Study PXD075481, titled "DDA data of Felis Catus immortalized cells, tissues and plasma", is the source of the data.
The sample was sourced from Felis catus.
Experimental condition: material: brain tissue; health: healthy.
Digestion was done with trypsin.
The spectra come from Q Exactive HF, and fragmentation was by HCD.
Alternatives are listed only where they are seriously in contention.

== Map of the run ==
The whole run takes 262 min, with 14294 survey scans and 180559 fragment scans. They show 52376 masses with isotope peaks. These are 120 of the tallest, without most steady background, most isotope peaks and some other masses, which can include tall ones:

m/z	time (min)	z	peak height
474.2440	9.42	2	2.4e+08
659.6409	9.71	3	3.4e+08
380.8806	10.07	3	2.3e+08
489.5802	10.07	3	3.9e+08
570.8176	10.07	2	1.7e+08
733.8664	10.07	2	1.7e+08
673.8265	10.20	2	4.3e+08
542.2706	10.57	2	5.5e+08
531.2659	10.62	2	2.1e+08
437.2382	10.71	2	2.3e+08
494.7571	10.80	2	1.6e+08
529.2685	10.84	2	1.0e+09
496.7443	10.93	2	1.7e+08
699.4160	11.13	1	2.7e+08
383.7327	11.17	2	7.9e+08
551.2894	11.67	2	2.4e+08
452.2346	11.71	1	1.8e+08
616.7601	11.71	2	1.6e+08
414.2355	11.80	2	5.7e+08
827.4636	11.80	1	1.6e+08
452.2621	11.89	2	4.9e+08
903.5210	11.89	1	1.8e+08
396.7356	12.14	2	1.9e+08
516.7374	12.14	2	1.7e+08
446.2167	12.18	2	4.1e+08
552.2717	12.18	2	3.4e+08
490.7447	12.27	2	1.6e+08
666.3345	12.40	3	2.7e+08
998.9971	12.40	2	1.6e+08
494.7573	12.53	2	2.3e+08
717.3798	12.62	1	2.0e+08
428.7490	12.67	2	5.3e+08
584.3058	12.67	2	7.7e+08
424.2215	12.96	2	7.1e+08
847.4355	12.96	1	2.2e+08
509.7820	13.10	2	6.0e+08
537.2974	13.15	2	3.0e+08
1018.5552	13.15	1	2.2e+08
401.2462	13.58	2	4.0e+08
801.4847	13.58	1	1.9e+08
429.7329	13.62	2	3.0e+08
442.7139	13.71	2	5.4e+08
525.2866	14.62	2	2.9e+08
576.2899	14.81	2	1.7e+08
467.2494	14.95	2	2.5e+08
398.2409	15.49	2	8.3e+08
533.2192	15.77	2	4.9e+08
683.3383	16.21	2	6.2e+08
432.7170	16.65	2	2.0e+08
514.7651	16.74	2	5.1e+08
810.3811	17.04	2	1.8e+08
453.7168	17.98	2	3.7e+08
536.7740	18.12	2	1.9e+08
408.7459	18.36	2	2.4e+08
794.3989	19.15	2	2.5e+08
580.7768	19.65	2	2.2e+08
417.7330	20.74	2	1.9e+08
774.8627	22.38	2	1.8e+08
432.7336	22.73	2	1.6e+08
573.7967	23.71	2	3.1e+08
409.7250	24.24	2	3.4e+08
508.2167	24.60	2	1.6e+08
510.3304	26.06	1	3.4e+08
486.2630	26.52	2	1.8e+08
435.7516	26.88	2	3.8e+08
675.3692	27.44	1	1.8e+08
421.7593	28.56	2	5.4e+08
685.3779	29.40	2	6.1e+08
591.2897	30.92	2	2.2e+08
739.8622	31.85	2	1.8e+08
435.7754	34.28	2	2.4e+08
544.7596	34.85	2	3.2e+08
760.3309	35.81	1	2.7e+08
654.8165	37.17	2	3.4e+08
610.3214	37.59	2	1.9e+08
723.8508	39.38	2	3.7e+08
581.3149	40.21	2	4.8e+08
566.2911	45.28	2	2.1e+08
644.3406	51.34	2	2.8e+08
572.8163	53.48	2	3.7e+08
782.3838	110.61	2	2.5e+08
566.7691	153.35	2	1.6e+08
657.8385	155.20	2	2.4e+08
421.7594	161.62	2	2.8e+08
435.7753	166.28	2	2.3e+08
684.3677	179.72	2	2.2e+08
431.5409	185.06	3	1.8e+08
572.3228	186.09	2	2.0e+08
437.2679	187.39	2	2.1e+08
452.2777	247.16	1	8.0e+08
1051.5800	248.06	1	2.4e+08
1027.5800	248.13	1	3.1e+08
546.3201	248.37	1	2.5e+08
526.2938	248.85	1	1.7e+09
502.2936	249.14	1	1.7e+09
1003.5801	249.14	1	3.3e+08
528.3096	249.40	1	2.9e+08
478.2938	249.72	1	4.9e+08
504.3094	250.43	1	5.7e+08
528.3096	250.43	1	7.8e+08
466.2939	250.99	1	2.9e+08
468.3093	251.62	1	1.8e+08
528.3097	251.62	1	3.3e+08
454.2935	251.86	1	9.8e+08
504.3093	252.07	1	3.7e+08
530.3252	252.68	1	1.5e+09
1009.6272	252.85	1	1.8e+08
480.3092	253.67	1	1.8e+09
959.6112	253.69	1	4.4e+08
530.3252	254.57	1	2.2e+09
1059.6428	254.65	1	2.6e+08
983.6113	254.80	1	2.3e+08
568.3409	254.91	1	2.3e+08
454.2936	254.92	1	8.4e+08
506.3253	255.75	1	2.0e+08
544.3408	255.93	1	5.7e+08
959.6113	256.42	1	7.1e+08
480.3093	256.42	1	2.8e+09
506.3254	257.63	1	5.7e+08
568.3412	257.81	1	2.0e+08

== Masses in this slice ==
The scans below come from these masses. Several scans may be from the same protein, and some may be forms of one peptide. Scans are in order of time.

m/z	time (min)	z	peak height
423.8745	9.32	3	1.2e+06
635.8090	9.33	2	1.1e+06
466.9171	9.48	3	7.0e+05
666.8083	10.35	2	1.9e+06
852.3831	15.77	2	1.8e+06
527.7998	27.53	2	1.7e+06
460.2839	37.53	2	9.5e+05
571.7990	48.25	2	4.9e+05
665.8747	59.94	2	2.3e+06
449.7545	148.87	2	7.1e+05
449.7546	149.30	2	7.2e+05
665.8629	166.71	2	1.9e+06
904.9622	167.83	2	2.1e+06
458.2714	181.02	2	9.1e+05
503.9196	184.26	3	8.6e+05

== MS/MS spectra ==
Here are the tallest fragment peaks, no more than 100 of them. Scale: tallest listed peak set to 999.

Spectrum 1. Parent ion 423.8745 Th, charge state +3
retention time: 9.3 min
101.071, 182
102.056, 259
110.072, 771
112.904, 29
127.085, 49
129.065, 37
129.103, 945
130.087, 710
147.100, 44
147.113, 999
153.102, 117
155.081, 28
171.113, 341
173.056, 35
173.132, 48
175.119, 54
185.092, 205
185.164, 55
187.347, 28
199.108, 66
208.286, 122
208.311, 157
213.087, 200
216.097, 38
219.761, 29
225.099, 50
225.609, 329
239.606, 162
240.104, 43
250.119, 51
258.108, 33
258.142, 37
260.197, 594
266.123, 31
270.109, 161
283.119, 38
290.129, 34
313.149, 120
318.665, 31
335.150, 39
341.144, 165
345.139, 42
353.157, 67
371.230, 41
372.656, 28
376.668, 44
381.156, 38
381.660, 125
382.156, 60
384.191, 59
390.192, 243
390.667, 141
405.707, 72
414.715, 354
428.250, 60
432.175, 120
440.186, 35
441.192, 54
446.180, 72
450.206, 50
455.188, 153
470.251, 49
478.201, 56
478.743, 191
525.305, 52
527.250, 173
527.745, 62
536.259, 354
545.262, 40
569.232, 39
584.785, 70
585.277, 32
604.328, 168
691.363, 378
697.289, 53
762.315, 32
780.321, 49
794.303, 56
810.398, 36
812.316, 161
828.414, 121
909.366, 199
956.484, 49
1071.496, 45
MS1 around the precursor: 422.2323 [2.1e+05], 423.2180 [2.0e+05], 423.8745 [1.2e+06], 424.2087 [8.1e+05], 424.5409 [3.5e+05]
Peak assignments: 147.11 is y_1, 260.20 is y_2, 604.33 is y_5, 691.36 is y_6, 828.41 is y_7, 414.72 is y_7++, 956.48 is y_9, 478.74 is y_9++, 1071.50 is y_10, 536.26 is y_10++, 584.79 is y_11++, 390.19 is y_11+++, 199.11 is b_2, 290.13 is b_6++, 441.19 is b_9++, 129.10 is y_1-H2O, 130.09 is y_1-NH3, 371.23 is y_3-H2O, 405.71 is y_7-H2O++, 527.25 is y_10-H2O++, 527.75 is y_10-NH3++, 171.11 is a_2, 129.07 is internal GA, 173.06 is internal DG, 185.09 is internal PD-CO, 213.09 is internal PD, 216.10 is internal SQ, 225.10 is internal HS, 258.11 is internal QE, 266.12 is internal GAH, 270.11 is internal PDG, 341.14 is internal PDGA, 345.14 is internal SQE, 353.16 is internal GAHS, 432.18 is internal SSQE, 440.19 is internal HSSQ, 478.20 is internal PDGAH, 101.07 is Imm-Q, 102.06 is Imm-E, 110.07 is Imm-H
Best candidate: TPDGAHSSQEIK
Confidence: 0.99
From: Rap-GAP domain-containing protein (RAP1GAP2, A0ABI7ZZE4)

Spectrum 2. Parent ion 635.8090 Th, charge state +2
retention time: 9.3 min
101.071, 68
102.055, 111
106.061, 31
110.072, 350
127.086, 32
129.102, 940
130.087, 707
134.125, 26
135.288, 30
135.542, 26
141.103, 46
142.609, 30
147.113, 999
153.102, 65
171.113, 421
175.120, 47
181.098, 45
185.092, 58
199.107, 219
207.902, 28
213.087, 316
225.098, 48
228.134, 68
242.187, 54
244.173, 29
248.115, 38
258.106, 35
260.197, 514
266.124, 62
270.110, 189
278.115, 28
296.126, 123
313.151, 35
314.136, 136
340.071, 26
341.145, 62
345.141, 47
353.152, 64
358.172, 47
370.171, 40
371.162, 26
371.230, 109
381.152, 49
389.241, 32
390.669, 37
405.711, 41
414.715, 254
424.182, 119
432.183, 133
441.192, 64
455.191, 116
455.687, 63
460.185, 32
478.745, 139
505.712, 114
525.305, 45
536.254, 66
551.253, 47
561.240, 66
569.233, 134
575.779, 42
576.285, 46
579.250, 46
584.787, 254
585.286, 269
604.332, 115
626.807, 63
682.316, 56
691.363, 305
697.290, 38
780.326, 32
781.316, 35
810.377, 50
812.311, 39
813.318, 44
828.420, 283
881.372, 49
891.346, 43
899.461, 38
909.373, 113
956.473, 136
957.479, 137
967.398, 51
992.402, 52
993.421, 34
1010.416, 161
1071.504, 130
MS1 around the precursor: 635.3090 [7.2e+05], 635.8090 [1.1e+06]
Peak assignments: 147.11 is y_1, 260.20 is y_2, 389.24 is y_3, 604.33 is y_5, 691.36 is y_6, 828.42 is y_7, 414.72 is y_7++, 899.46 is y_8, 956.47 is y_9, 478.75 is y_9++, 1071.50 is y_10, 536.25 is y_10++, 584.79 is y_11++, 199.11 is b_2, 314.14 is b_3, 371.16 is b_4, 579.25 is b_6, 881.37 is b_9, 441.19 is b_9++, 1010.42 is b_10, 505.71 is b_10++, 129.10 is y_1-H2O, 130.09 is y_1-NH3, 242.19 is y_2-H2O, 371.23 is y_3-H2O, 405.71 is y_7-H2O++, 575.78 is y_11-H2O++, 181.10 is b_2-H2O, 296.13 is b_3-H2O, 353.15 is b_4-H2O, 424.18 is b_5-H2O, 561.24 is b_6-H2O, 432.18 is b_9-H2O++, 992.40 is b_10-H2O, 171.11 is a_2, 185.09 is internal PD-CO, 213.09 is internal PD, 225.10 is internal HS, 266.12 is internal GAH, 270.11 is internal PDG, 341.15 is internal PDGA, 345.14 is internal SQE, 381.15 is internal DGAH, 101.07 is Imm-Q, 102.06 is Imm-E, 110.07 is Imm-H, 576.29 is y_11-H2O++ isotope, 585.29 is y_11++ isotope, 957.48 is y_9 isotope
Best candidate: TPDGAHSSQEIK via the M+1 peak
Confidence: 0.99
From: Rap-GAP domain-containing protein (RAP1GAP2, A0ABI7ZZE4)

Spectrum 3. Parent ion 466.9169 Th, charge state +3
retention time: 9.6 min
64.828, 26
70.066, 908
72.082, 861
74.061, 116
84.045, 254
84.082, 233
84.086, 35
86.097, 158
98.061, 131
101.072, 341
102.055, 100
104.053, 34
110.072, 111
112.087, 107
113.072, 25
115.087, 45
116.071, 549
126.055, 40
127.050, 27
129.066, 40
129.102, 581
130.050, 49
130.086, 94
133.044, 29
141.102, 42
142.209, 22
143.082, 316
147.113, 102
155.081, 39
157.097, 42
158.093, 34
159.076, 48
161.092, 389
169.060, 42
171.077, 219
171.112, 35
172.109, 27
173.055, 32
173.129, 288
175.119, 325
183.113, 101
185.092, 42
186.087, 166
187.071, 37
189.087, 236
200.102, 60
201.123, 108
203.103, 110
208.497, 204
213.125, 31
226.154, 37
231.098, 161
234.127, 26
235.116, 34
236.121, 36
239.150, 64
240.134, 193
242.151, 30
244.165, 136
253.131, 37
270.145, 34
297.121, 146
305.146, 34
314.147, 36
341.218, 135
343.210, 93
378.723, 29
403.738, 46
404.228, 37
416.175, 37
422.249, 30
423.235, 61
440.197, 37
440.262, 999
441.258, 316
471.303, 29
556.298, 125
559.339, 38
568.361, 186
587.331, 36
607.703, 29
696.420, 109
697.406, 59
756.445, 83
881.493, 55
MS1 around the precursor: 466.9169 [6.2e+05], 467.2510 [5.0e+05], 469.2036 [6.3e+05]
Peak assignments: 175.12 is y_1, 343.21 is y_3, 172.11 is y_3++, 440.26 is y_4, 568.36 is y_5, 696.42 is y_6, 881.49 is y_8, 441.26 is y_8++, 556.30 is y_10++, 189.09 is b_2, 158.09 is y_1-NH3, 423.24 is y_4-NH3, 404.23 is y_7-NH3++, 171.08 is b_2-H2O, 270.15 is b_3-H2O, 161.09 is a_2, 159.08 is internal EG-CO, 169.06 is internal EG-H2O, 173.13 is internal TV-CO, 183.11 is internal TV-H2O, 186.09 is internal GQ, 187.07 is internal EG, 201.12 is internal TV, 203.10 is internal TE-CO, 226.15 is internal KP, 231.10 is internal TE, 314.15 is internal GQQ, 70.07 is Imm-P, 72.08 is Imm-V, 74.06 is Imm-T, 84.05 is Imm-E-H2O, 84.08 is Imm-K-NH3, 101.07 is Imm-Q, 102.06 is Imm-E, 112.09 is Imm-R-NH3
Best candidate: STVTEGQQKPPAR
Confidence: 0.98
From: Vezatin (VEZT, A0ABI7ZW47)

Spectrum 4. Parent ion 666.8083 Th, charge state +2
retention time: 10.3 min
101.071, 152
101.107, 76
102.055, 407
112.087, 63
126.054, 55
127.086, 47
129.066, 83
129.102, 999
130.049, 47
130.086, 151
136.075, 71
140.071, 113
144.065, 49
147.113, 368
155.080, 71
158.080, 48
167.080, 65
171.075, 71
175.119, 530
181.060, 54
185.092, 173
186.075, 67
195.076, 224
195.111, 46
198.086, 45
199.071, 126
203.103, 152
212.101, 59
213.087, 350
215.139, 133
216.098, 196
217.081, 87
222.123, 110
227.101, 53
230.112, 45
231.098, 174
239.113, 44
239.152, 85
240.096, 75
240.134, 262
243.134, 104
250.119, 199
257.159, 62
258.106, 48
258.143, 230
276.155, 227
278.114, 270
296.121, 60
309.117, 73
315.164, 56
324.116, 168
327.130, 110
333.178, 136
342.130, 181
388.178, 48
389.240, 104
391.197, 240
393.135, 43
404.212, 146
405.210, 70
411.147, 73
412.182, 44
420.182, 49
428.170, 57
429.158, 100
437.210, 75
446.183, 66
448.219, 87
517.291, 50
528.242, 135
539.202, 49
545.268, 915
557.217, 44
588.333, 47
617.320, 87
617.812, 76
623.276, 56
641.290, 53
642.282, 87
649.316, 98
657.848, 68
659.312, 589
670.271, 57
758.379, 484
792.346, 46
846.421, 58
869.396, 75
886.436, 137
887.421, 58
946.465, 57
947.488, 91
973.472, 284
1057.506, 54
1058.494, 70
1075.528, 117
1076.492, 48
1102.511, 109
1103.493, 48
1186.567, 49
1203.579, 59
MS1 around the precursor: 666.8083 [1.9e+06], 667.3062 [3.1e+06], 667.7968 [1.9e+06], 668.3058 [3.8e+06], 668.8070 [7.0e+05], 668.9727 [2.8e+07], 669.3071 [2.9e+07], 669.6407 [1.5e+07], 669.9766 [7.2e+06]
Peak assignments: 175.12 is y_1, 391.20 is y_3, 448.22 is y_4, 545.27 is y_5, 659.31 is y_6, 758.38 is y_7, 886.44 is y_8, 973.47 is y_9, 1102.51 is y_10, 231.10 is b_2, 528.24 is y_5-NH3, 642.28 is y_6-NH3, 213.09 is b_2-H2O, 342.13 is b_3-H2O, 429.16 is b_4-H2O, 557.22 is b_5-H2O, 102.06 is a_1, 203.10 is a_2, 315.16 is internal SQV, 101.07 is Imm-Q, 112.09 is Imm-R-NH3
Best candidate: ETESQVNPGSER
Confidence: 0.99
From: Tr-type G domain-containing protein (EFL1, A0ABI7XSQ3)

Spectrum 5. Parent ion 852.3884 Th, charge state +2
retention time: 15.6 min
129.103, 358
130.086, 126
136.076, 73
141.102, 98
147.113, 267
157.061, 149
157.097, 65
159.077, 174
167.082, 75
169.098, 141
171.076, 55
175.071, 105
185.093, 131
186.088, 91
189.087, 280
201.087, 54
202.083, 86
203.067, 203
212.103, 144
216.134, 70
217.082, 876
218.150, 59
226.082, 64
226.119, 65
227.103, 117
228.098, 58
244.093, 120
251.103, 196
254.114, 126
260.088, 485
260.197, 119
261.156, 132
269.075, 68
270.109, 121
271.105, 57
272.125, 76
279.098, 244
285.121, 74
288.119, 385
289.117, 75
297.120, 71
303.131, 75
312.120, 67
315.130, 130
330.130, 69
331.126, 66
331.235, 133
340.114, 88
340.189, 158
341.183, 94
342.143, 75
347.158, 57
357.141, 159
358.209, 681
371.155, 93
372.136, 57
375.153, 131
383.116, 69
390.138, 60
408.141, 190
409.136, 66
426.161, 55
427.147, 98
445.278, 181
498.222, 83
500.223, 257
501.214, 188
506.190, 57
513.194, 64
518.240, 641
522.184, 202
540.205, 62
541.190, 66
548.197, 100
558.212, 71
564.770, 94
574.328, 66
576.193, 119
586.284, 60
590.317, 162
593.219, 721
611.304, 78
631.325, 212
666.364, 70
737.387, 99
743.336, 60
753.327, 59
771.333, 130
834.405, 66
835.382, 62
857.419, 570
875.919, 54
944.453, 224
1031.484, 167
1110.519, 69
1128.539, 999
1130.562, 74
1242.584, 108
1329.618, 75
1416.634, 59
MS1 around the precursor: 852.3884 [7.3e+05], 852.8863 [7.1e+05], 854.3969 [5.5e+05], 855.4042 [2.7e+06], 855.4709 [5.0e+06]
Peak assignments: 147.11 is y_1, 261.16 is y_2, 358.21 is y_3, 518.24 is y_4, 631.33 is y_5, 857.42 is y_7, 944.45 is y_8, 1031.48 is y_9, 1128.54 is y_10, 564.77 is y_10++, 1242.58 is y_11, 1329.62 is y_12, 1416.63 is y_13, 217.08 is b_2, 288.12 is b_3, 375.15 is b_4, 129.10 is y_1-H2O, 130.09 is y_1-NH3, 341.18 is y_3-NH3, 501.21 is y_4-NH3, 743.34 is y_6-NH3, 1110.52 is y_10-H2O, 270.11 is b_3-H2O, 357.14 is b_4-H2O, 558.21 is b_6-H2O, 189.09 is a_2, 347.16 is a_4, 157.06 is internal SS-H2O, 157.10 is internal PS-CO, 159.08 is internal AS, 167.08 is internal PS-H2O, 175.07 is internal SS, 185.09 is internal PS, 201.09 is internal EA, 202.08 is internal SN, 212.10 is internal NP, 227.10 is internal PE, 254.11 is internal PSS-H2O, 271.11 is internal SSN-H2O, 272.13 is internal PSS, 289.12 is internal SSN, 340.19 is internal PEI, 372.14 is internal C(cam)PN, 498.22 is internal PSSPE, 611.30 is internal PSSPEI
Best candidate: SEASSNPSSPEIC(cam)PNK
Confidence: 0.99
From: Rap-GAP domain-containing protein (RAP1GAP2, A0ABI7ZZE4)

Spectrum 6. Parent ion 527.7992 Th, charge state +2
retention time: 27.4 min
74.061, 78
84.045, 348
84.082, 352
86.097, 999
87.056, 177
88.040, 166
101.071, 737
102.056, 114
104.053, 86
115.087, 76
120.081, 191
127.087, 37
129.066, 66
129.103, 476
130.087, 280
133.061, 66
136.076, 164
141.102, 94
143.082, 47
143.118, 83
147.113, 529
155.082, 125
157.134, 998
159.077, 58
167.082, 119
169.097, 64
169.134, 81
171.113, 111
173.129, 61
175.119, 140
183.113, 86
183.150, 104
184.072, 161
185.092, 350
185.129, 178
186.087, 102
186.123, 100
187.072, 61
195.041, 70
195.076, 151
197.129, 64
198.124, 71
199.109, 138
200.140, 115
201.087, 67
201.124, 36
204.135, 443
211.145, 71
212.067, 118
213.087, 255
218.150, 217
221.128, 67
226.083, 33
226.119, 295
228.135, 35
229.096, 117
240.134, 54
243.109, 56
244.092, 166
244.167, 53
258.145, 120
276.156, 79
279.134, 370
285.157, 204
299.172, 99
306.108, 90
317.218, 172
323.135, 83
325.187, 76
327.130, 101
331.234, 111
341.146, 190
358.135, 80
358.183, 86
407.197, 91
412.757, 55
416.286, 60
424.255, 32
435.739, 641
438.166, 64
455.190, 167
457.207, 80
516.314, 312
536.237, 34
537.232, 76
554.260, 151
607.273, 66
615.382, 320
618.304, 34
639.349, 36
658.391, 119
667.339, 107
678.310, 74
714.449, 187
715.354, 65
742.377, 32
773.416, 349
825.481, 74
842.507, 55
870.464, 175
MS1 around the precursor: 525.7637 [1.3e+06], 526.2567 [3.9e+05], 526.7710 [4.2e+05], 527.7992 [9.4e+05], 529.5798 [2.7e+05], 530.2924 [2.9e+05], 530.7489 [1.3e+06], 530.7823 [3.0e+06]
Peak assignments: 147.11 is y_1, 218.15 is y_2, 331.23 is y_3, 516.31 is y_5, 615.38 is y_6, 714.45 is y_7, 842.51 is y_8, 213.09 is b_2, 341.15 is b_3, 129.10 is y_1-H2O, 130.09 is y_1-NH3, 200.14 is y_2-H2O, 201.12 is y_2-NH3, 825.48 is y_8-NH3, 195.08 is b_2-H2O, 323.14 is b_3-H2O, 88.04 is a_1, 185.09 is a_2, 285.16 is internal VGQ, 299.17 is internal GQL, 325.19 is internal PQV, 424.26 is internal PQVV, 84.05 is Imm-Q-NH3, 84.08 is Imm-K-NH3, 86.10 is Imm-L/I, 101.07 is Imm-Q
Best candidate: DPQVVGQLAK
Confidence: 0.99
From: Succinate--CoA ligase [ADP-forming] subunit beta, mitochondrial (SUCLG2, A0ABI7W6B3)

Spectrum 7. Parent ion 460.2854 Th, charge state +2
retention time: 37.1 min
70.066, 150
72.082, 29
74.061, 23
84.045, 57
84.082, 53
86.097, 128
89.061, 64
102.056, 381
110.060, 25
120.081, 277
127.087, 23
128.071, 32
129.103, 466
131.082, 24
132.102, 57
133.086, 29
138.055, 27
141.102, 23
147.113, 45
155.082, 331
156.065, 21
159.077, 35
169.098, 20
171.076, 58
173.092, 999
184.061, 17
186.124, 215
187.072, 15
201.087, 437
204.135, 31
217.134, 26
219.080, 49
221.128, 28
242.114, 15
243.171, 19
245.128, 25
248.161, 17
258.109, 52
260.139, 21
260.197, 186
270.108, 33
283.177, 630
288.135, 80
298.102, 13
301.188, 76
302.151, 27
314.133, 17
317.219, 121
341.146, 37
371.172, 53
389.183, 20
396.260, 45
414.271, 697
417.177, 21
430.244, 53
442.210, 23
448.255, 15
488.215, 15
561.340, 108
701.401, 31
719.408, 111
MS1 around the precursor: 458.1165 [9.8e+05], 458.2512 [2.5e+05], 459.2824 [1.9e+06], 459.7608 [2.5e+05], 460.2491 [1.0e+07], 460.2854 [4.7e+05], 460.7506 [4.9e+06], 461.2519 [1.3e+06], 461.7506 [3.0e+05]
Peak assignments: no ion series assigned
Best candidate: unknown

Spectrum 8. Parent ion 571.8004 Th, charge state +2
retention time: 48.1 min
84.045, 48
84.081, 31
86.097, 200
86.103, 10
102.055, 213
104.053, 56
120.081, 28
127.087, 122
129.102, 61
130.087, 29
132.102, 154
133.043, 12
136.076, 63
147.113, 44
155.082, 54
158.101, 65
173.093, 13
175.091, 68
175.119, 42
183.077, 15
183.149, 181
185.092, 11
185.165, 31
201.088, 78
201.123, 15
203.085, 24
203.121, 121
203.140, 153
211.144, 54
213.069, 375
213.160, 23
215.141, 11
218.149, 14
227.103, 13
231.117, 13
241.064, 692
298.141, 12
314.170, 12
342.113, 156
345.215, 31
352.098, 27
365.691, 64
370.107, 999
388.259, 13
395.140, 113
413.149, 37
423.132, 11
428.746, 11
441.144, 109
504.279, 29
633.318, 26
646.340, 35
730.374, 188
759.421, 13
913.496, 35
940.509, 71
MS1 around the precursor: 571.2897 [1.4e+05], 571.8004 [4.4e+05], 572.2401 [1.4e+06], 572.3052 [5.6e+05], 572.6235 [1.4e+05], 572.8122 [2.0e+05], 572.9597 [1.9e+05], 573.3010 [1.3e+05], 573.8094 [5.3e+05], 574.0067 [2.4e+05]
Peak assignments: 175.12 is y_1, 504.28 is y_4, 633.32 is y_5, 730.37 is y_6, 365.69 is y_6++, 940.51 is y_8, 203.09 is b_2, 175.09 is a_2, 84.05 is Imm-E-H2O, 86.10 is Imm-L/I, 102.06 is Imm-E, 104.05 is Imm-M
Best candidate: AMPLPEEVTR
Confidence: 0.90
From: Tr-type G domain-containing protein (EFL1, A0ABI7XSQ3)

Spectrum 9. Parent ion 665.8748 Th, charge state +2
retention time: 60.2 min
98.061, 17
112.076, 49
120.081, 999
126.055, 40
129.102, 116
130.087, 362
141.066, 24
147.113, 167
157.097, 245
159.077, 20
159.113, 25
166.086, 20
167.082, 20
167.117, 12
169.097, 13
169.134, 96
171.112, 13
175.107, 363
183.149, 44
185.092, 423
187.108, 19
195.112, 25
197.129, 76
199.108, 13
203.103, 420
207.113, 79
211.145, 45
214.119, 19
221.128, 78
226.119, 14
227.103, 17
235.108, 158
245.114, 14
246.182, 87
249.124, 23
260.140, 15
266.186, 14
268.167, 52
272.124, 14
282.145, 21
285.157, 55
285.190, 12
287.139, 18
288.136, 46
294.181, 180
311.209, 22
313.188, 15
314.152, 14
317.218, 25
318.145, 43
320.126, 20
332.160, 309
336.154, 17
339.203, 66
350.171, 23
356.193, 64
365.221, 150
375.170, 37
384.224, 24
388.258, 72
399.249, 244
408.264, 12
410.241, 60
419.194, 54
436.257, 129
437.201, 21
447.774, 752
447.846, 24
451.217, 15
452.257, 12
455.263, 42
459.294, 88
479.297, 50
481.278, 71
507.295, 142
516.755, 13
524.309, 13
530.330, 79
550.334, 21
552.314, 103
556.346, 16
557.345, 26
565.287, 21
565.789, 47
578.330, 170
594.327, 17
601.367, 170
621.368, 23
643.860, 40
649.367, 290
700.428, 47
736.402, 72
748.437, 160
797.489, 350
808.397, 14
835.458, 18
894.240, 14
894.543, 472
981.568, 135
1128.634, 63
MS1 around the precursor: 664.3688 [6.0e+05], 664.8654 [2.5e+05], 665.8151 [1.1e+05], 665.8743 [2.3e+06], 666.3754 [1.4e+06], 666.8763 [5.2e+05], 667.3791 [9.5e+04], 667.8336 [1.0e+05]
Peak assignments: 147.11 is y_1, 246.18 is y_2, 317.22 is y_3, 388.26 is y_4, 459.29 is y_5, 530.33 is y_6, 601.37 is y_7, 700.43 is y_8, 797.49 is y_9, 399.25 is y_9++, 894.54 is y_10, 447.77 is y_10++, 981.57 is y_11, 1128.63 is y_12, 203.10 is b_2, 350.17 is b_3, 437.20 is b_4, 129.10 is y_1-H2O, 130.09 is y_1-NH3, 185.09 is b_2-H2O, 332.16 is b_3-H2O, 419.19 is b_4-H2O, 175.11 is a_2, 167.12 is internal PP-CO, 169.13 is internal PV-CO, 171.11 is internal VA, 195.11 is internal PP, 197.13 is internal PV, 207.11 is internal FS-CO, 214.12 is internal AAA, 221.13 is internal TF-CO, 235.11 is internal FS, 249.12 is internal TF, 268.17 is internal PVA, 282.15 is internal SPP, 285.16 is internal AAAA, 294.18 is internal PPV, 313.19 is internal VAAA, 318.15 is internal TFS-H2O, 336.15 is internal TFS, 339.20 is internal PVAA, 365.22 is internal PPVA, 410.24 is internal PVAAA, 436.26 is internal PPVAA, 481.28 is internal PVAAAA, 507.30 is internal PPVAAA, 120.08 is Imm-F
Best candidate: TTFSPPVAAAAAVK
Confidence: 0.99
From: Rap-GAP domain-containing protein (RAP1GAP2, A0ABI7ZZE4)

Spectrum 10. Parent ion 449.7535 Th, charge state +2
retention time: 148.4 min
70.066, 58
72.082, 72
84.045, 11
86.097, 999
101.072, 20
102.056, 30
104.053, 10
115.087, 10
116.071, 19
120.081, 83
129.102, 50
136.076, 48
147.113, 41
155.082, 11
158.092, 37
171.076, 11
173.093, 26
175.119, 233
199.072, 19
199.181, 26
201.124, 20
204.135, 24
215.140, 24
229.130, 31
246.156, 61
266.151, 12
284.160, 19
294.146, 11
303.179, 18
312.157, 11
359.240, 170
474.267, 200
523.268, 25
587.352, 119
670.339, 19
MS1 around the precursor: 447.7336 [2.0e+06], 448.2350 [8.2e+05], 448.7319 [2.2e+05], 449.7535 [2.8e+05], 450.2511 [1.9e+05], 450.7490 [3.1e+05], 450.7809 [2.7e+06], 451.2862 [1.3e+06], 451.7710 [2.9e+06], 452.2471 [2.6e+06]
Peak assignments: 175.12 is y_1, 246.16 is y_2, 359.24 is y_3, 474.27 is y_4, 587.35 is y_5, 199.07 is b_2, 312.16 is b_3, 158.09 is y_1-NH3, 229.13 is y_2-NH3, 294.15 is b_3-H2O, 84.05 is a_1, 171.08 is a_2, 284.16 is a_3, 201.12 is internal SI, 86.10 is Imm-L/I, 101.07 is Imm-Q
Best candidate: (pyro)-QSILDLAR
Confidence: 0.95
Close rivals: (pyro)-QSLLDLAR, 0.05
Mass alone cannot separate the I and L versions.
From: Branched-chain-amino-acid aminotransferase (BCAT1, A0ABI7XPE7)

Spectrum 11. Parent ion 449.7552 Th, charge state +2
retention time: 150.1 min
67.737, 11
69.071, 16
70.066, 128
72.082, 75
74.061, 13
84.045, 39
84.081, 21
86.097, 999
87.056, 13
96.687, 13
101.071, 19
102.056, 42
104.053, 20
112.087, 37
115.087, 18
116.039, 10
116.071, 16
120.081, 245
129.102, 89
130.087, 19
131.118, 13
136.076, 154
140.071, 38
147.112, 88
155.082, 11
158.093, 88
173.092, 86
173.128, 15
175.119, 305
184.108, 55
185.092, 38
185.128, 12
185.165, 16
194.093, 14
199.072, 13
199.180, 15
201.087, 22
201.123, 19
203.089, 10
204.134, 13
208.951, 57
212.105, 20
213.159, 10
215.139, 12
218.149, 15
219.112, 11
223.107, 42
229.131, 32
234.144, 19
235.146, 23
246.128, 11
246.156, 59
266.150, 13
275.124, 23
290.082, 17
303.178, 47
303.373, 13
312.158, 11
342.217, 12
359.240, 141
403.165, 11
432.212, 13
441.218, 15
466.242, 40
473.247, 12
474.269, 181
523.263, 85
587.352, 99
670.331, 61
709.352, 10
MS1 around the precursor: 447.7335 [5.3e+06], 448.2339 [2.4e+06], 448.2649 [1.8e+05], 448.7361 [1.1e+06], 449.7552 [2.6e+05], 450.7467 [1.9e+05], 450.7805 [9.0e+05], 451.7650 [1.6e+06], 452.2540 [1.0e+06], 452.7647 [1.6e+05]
The same precursor as scan 10, but 2 min later. Shared peaks include scan 10's b_2, b_3, y_1, y_2, y_3, y_4 and y_5.
Peak assignments: 175.12 is y_1, 246.16 is y_2, 359.24 is y_3, 474.27 is y_4, 587.35 is y_5, 199.07 is b_2, 312.16 is b_3, 158.09 is y_1-NH3, 229.13 is y_2-NH3, 342.22 is y_3-NH3, 84.05 is a_1, 173.13 is internal SI-CO, 185.13 is internal LA, 201.12 is internal SI, 86.10 is Imm-L/I, 101.07 is Imm-Q, 112.09 is Imm-R-NH3
Best candidate: (pyro)-QSILDLAR
Confidence: 0.95
Close rivals: (pyro)-QSLLDLAR, 0.05
Mass alone cannot separate the I and L versions.
From: Branched-chain-amino-acid aminotransferase (BCAT1, A0ABI7XPE7)
Looks chimeric with: QTFGYGAR (2+), giving 303.18 is y_3, 466.24 is y_4, 523.26 is y_5, 670.33 is y_6

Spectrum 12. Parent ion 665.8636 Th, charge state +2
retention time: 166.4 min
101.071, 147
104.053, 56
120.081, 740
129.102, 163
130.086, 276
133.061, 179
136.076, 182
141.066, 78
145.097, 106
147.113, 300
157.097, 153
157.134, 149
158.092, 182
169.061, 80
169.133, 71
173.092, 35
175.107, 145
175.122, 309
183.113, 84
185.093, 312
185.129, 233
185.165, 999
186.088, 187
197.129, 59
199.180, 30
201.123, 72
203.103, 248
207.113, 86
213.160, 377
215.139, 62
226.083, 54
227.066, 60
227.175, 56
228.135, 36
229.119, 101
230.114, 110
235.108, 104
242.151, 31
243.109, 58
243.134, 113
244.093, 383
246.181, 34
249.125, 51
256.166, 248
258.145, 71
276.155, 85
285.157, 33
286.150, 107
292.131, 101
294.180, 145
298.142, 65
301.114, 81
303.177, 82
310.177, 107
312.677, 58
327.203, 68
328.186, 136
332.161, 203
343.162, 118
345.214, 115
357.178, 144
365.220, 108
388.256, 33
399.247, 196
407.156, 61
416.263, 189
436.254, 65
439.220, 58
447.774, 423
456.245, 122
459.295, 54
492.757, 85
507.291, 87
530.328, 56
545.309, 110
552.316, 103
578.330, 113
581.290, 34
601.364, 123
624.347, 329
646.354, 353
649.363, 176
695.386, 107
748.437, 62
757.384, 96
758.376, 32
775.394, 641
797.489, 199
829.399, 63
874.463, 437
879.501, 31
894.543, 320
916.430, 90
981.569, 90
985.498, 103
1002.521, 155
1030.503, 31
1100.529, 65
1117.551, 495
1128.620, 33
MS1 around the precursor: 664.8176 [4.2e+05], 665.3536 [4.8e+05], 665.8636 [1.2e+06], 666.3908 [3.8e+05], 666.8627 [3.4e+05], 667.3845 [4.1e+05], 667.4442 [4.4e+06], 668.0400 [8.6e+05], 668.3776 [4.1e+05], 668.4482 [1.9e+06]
The same precursor as scan 9, but 106 min later. Recurring here: scan 9's y_5, y_6, y_7, y_9, y_9++, y_10, y_10++ and y_11.
Peak assignments: 147.11 is y_1, 246.18 is y_2, 388.26 is y_4, 459.30 is y_5, 530.33 is y_6, 601.36 is y_7, 797.49 is y_9, 399.25 is y_9++, 894.54 is y_10, 447.77 is y_10++, 981.57 is y_11, 203.10 is b_2, 129.10 is y_1-H2O, 130.09 is y_1-NH3, 185.09 is b_2-H2O, 332.16 is b_3-H2O, 175.11 is a_2, 242.15 is internal VAA, 285.16 is internal AAAA, 294.18 is internal PPV, 365.22 is internal PPVA, 436.25 is internal PPVAA, 507.29 is internal PPVAAA, 120.08 is Imm-F
Best candidate: TTFSPPVAAAAAVK
Confidence: 0.90
From: Rap-GAP domain-containing protein (RAP1GAP2, A0ABI7ZZE4)

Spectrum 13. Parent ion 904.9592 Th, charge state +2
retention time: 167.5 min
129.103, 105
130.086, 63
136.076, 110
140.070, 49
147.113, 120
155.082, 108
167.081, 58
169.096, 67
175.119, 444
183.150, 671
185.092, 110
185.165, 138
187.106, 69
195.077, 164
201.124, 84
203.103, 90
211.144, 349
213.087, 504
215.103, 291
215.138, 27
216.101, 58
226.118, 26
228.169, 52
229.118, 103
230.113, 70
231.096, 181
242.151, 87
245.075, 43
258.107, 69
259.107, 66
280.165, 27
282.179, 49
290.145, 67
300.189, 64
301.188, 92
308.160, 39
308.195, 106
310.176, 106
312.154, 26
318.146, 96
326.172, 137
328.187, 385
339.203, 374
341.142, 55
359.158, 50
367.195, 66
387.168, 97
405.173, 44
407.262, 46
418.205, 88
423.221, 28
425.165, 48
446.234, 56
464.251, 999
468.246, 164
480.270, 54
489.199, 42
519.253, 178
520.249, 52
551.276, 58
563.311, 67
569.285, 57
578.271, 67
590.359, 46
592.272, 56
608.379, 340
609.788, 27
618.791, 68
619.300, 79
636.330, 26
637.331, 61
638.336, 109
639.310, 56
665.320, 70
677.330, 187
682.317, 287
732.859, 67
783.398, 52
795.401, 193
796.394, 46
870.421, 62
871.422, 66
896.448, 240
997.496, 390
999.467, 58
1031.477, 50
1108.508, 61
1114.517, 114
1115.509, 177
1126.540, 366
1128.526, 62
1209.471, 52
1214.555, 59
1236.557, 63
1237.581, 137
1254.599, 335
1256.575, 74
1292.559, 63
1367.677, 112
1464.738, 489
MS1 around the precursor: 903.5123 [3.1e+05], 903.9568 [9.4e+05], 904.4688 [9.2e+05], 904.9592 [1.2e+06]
Peak assignments: no ion series assigned
Best candidate: not identified

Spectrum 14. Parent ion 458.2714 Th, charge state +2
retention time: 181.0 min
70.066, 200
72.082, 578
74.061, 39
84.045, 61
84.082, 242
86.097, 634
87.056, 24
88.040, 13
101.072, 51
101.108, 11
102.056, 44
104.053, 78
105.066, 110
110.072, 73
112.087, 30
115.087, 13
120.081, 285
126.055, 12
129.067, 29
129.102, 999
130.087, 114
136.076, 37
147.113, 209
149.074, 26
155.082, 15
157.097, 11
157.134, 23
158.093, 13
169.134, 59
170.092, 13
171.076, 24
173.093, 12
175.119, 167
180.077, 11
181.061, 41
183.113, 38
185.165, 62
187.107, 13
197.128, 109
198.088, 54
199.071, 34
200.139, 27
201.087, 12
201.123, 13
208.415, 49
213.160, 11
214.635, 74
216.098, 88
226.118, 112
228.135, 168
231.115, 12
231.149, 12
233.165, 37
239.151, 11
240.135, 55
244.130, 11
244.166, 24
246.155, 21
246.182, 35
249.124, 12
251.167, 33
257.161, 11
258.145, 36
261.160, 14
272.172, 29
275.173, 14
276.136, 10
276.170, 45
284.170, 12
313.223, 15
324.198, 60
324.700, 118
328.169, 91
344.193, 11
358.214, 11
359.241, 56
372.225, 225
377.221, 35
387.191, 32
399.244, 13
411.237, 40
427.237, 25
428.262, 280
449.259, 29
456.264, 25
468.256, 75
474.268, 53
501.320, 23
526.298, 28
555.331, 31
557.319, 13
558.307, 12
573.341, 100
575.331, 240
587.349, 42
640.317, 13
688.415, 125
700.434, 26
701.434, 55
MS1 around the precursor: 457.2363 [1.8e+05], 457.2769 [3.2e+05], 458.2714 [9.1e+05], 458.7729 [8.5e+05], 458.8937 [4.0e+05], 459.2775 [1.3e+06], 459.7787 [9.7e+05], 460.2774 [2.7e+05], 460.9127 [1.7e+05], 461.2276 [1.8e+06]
Relative to scan 11, the neutral mass is about 17.03 Da heavier. Recurring here: scan 11's y_1, y_2, y_3, y_4 and y_5. Moved by the same mass: that scan's b_2 to 216.10.
Peak assignments: 175.12 is y_1, 246.16 is y_2, 359.24 is y_3, 474.27 is y_4, 587.35 is y_5, 700.43 is y_6, 216.10 is b_2, 158.09 is y_1-NH3, 456.26 is y_4-H2O, 198.09 is b_2-H2O, 199.07 is b_2-NH3, 101.07 is a_1, 449.26 is p-H2O++, 84.05 is Imm-Q-NH3, 86.10 is Imm-L/I, 88.04 is Imm-D, 112.09 is Imm-R-NH3
Best candidate: QSILDLAR
Confidence: 0.90
From: Branched-chain-amino-acid aminotransferase (BCAT1, A0ABI7XPE7)
Looks chimeric with: SQKPVMVK (2+), giving 147.11 is y_1, 246.18 is y_2, 344.19 is b_3, 377.22 is y_3, 573.34 is y_5, 701.43 is y_6

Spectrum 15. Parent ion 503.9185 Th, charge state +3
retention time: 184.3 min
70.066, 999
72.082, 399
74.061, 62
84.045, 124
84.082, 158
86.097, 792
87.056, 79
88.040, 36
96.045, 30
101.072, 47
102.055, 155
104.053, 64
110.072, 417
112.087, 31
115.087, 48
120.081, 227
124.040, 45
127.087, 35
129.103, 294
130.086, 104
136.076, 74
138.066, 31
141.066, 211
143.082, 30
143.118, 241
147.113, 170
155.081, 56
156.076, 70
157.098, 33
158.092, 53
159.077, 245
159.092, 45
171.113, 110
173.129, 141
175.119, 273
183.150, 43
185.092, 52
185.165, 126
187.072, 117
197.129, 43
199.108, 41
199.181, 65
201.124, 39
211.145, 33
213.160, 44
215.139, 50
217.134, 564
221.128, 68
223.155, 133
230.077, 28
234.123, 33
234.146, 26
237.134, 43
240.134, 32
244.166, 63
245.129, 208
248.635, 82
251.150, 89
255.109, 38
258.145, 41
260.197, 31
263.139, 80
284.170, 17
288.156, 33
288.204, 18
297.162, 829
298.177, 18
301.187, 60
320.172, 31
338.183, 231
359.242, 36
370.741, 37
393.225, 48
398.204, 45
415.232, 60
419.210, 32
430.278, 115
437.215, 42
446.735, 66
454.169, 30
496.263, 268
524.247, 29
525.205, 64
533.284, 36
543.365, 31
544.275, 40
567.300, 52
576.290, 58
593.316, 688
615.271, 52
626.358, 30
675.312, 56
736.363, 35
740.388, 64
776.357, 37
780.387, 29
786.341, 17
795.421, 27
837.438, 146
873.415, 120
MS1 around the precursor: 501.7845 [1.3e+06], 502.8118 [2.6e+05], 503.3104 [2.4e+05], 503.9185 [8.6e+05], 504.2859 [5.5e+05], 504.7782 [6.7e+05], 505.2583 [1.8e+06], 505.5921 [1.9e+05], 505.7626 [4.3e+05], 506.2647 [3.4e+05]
Peak assignments: 147.11 is y_1, 74.06 is y_1++, 244.17 is y_2, 301.19 is y_3, 415.23 is y_4, 544.28 is y_5, 675.31 is y_6, 776.36 is y_7, 873.42 is y_8, 437.22 is y_8++, 187.07 is b_2, 524.25 is b_5, 129.10 is y_1-H2O, 130.09 is y_1-NH3, 398.20 is y_4-NH3, 159.08 is a_2, 320.17 is internal TVH-H2O, 338.18 is internal TVH, 70.07 is Imm-P, 72.08 is Imm-V, 84.05 is Imm-E-H2O, 84.08 is Imm-K-NH3, 86.10 is Imm-L/I, 87.06 is Imm-N, 102.06 is Imm-E, 104.05 is Imm-M, 110.07 is Imm-H
Best candidate: GETVHIPTMENGPK
Confidence: 0.99
From: Branched-chain-amino-acid aminotransferase (BCAT1, A0ABI7XPE7)
Looks chimeric with: AVPFPPSHR (2+), giving 171.11 is b_2, 175.12 is y_1, 496.26 is y_4, 593.32 is y_5, 740.39 is y_6, 837.44 is y_7

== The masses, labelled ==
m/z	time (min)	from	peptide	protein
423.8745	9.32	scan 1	TPDGAHSSQEIK	RAP1GAP2
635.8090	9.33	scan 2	TPDGAHSSQEIK via the M+1 peak	RAP1GAP2
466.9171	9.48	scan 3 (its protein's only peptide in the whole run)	STVTEGQQKPPAR	VEZT (rests on one peptide)
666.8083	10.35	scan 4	ETESQVNPGSER	EFL1
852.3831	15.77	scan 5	SEASSNPSSPEIC(cam)PNK	RAP1GAP2
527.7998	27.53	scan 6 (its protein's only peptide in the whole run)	DPQVVGQLAK	SUCLG2 (rests on one peptide)
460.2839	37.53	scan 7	unlabelled	-
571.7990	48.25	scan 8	AMPLPEEVTR	EFL1
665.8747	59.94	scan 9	TTFSPPVAAAAAVK	RAP1GAP2
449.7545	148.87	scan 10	(pyro)-QSILDLAR	BCAT1
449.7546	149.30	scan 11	(pyro)-QSILDLAR	BCAT1
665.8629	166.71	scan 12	TTFSPPVAAAAAVK	RAP1GAP2
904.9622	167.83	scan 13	unlabelled	-
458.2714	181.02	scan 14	QSILDLAR	BCAT1
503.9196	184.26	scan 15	GETVHIPTMENGPK	BCAT1

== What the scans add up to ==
- Scans 1, 2, 5, 9 and 12: 3 peptides of Rap-GAP domain-containing protein (RAP1GAP2, A0ABI7ZZE4). These scans cover residues 582-595 and 635-662 of its 773 residues.
- Scans 4 and 8: 2 peptides of Tr-type G domain-containing protein (EFL1, A0ABI7XSQ3). These scans cover residues 193-204 and 840-849 of its 1213 residues.
- Scans 10, 11, 14 and 15: 2 peptides of Branched-chain-amino-acid aminotransferase (BCAT1, A0ABI7XPE7). These scans cover residues 363-370 and 418-431 of its 457 residues.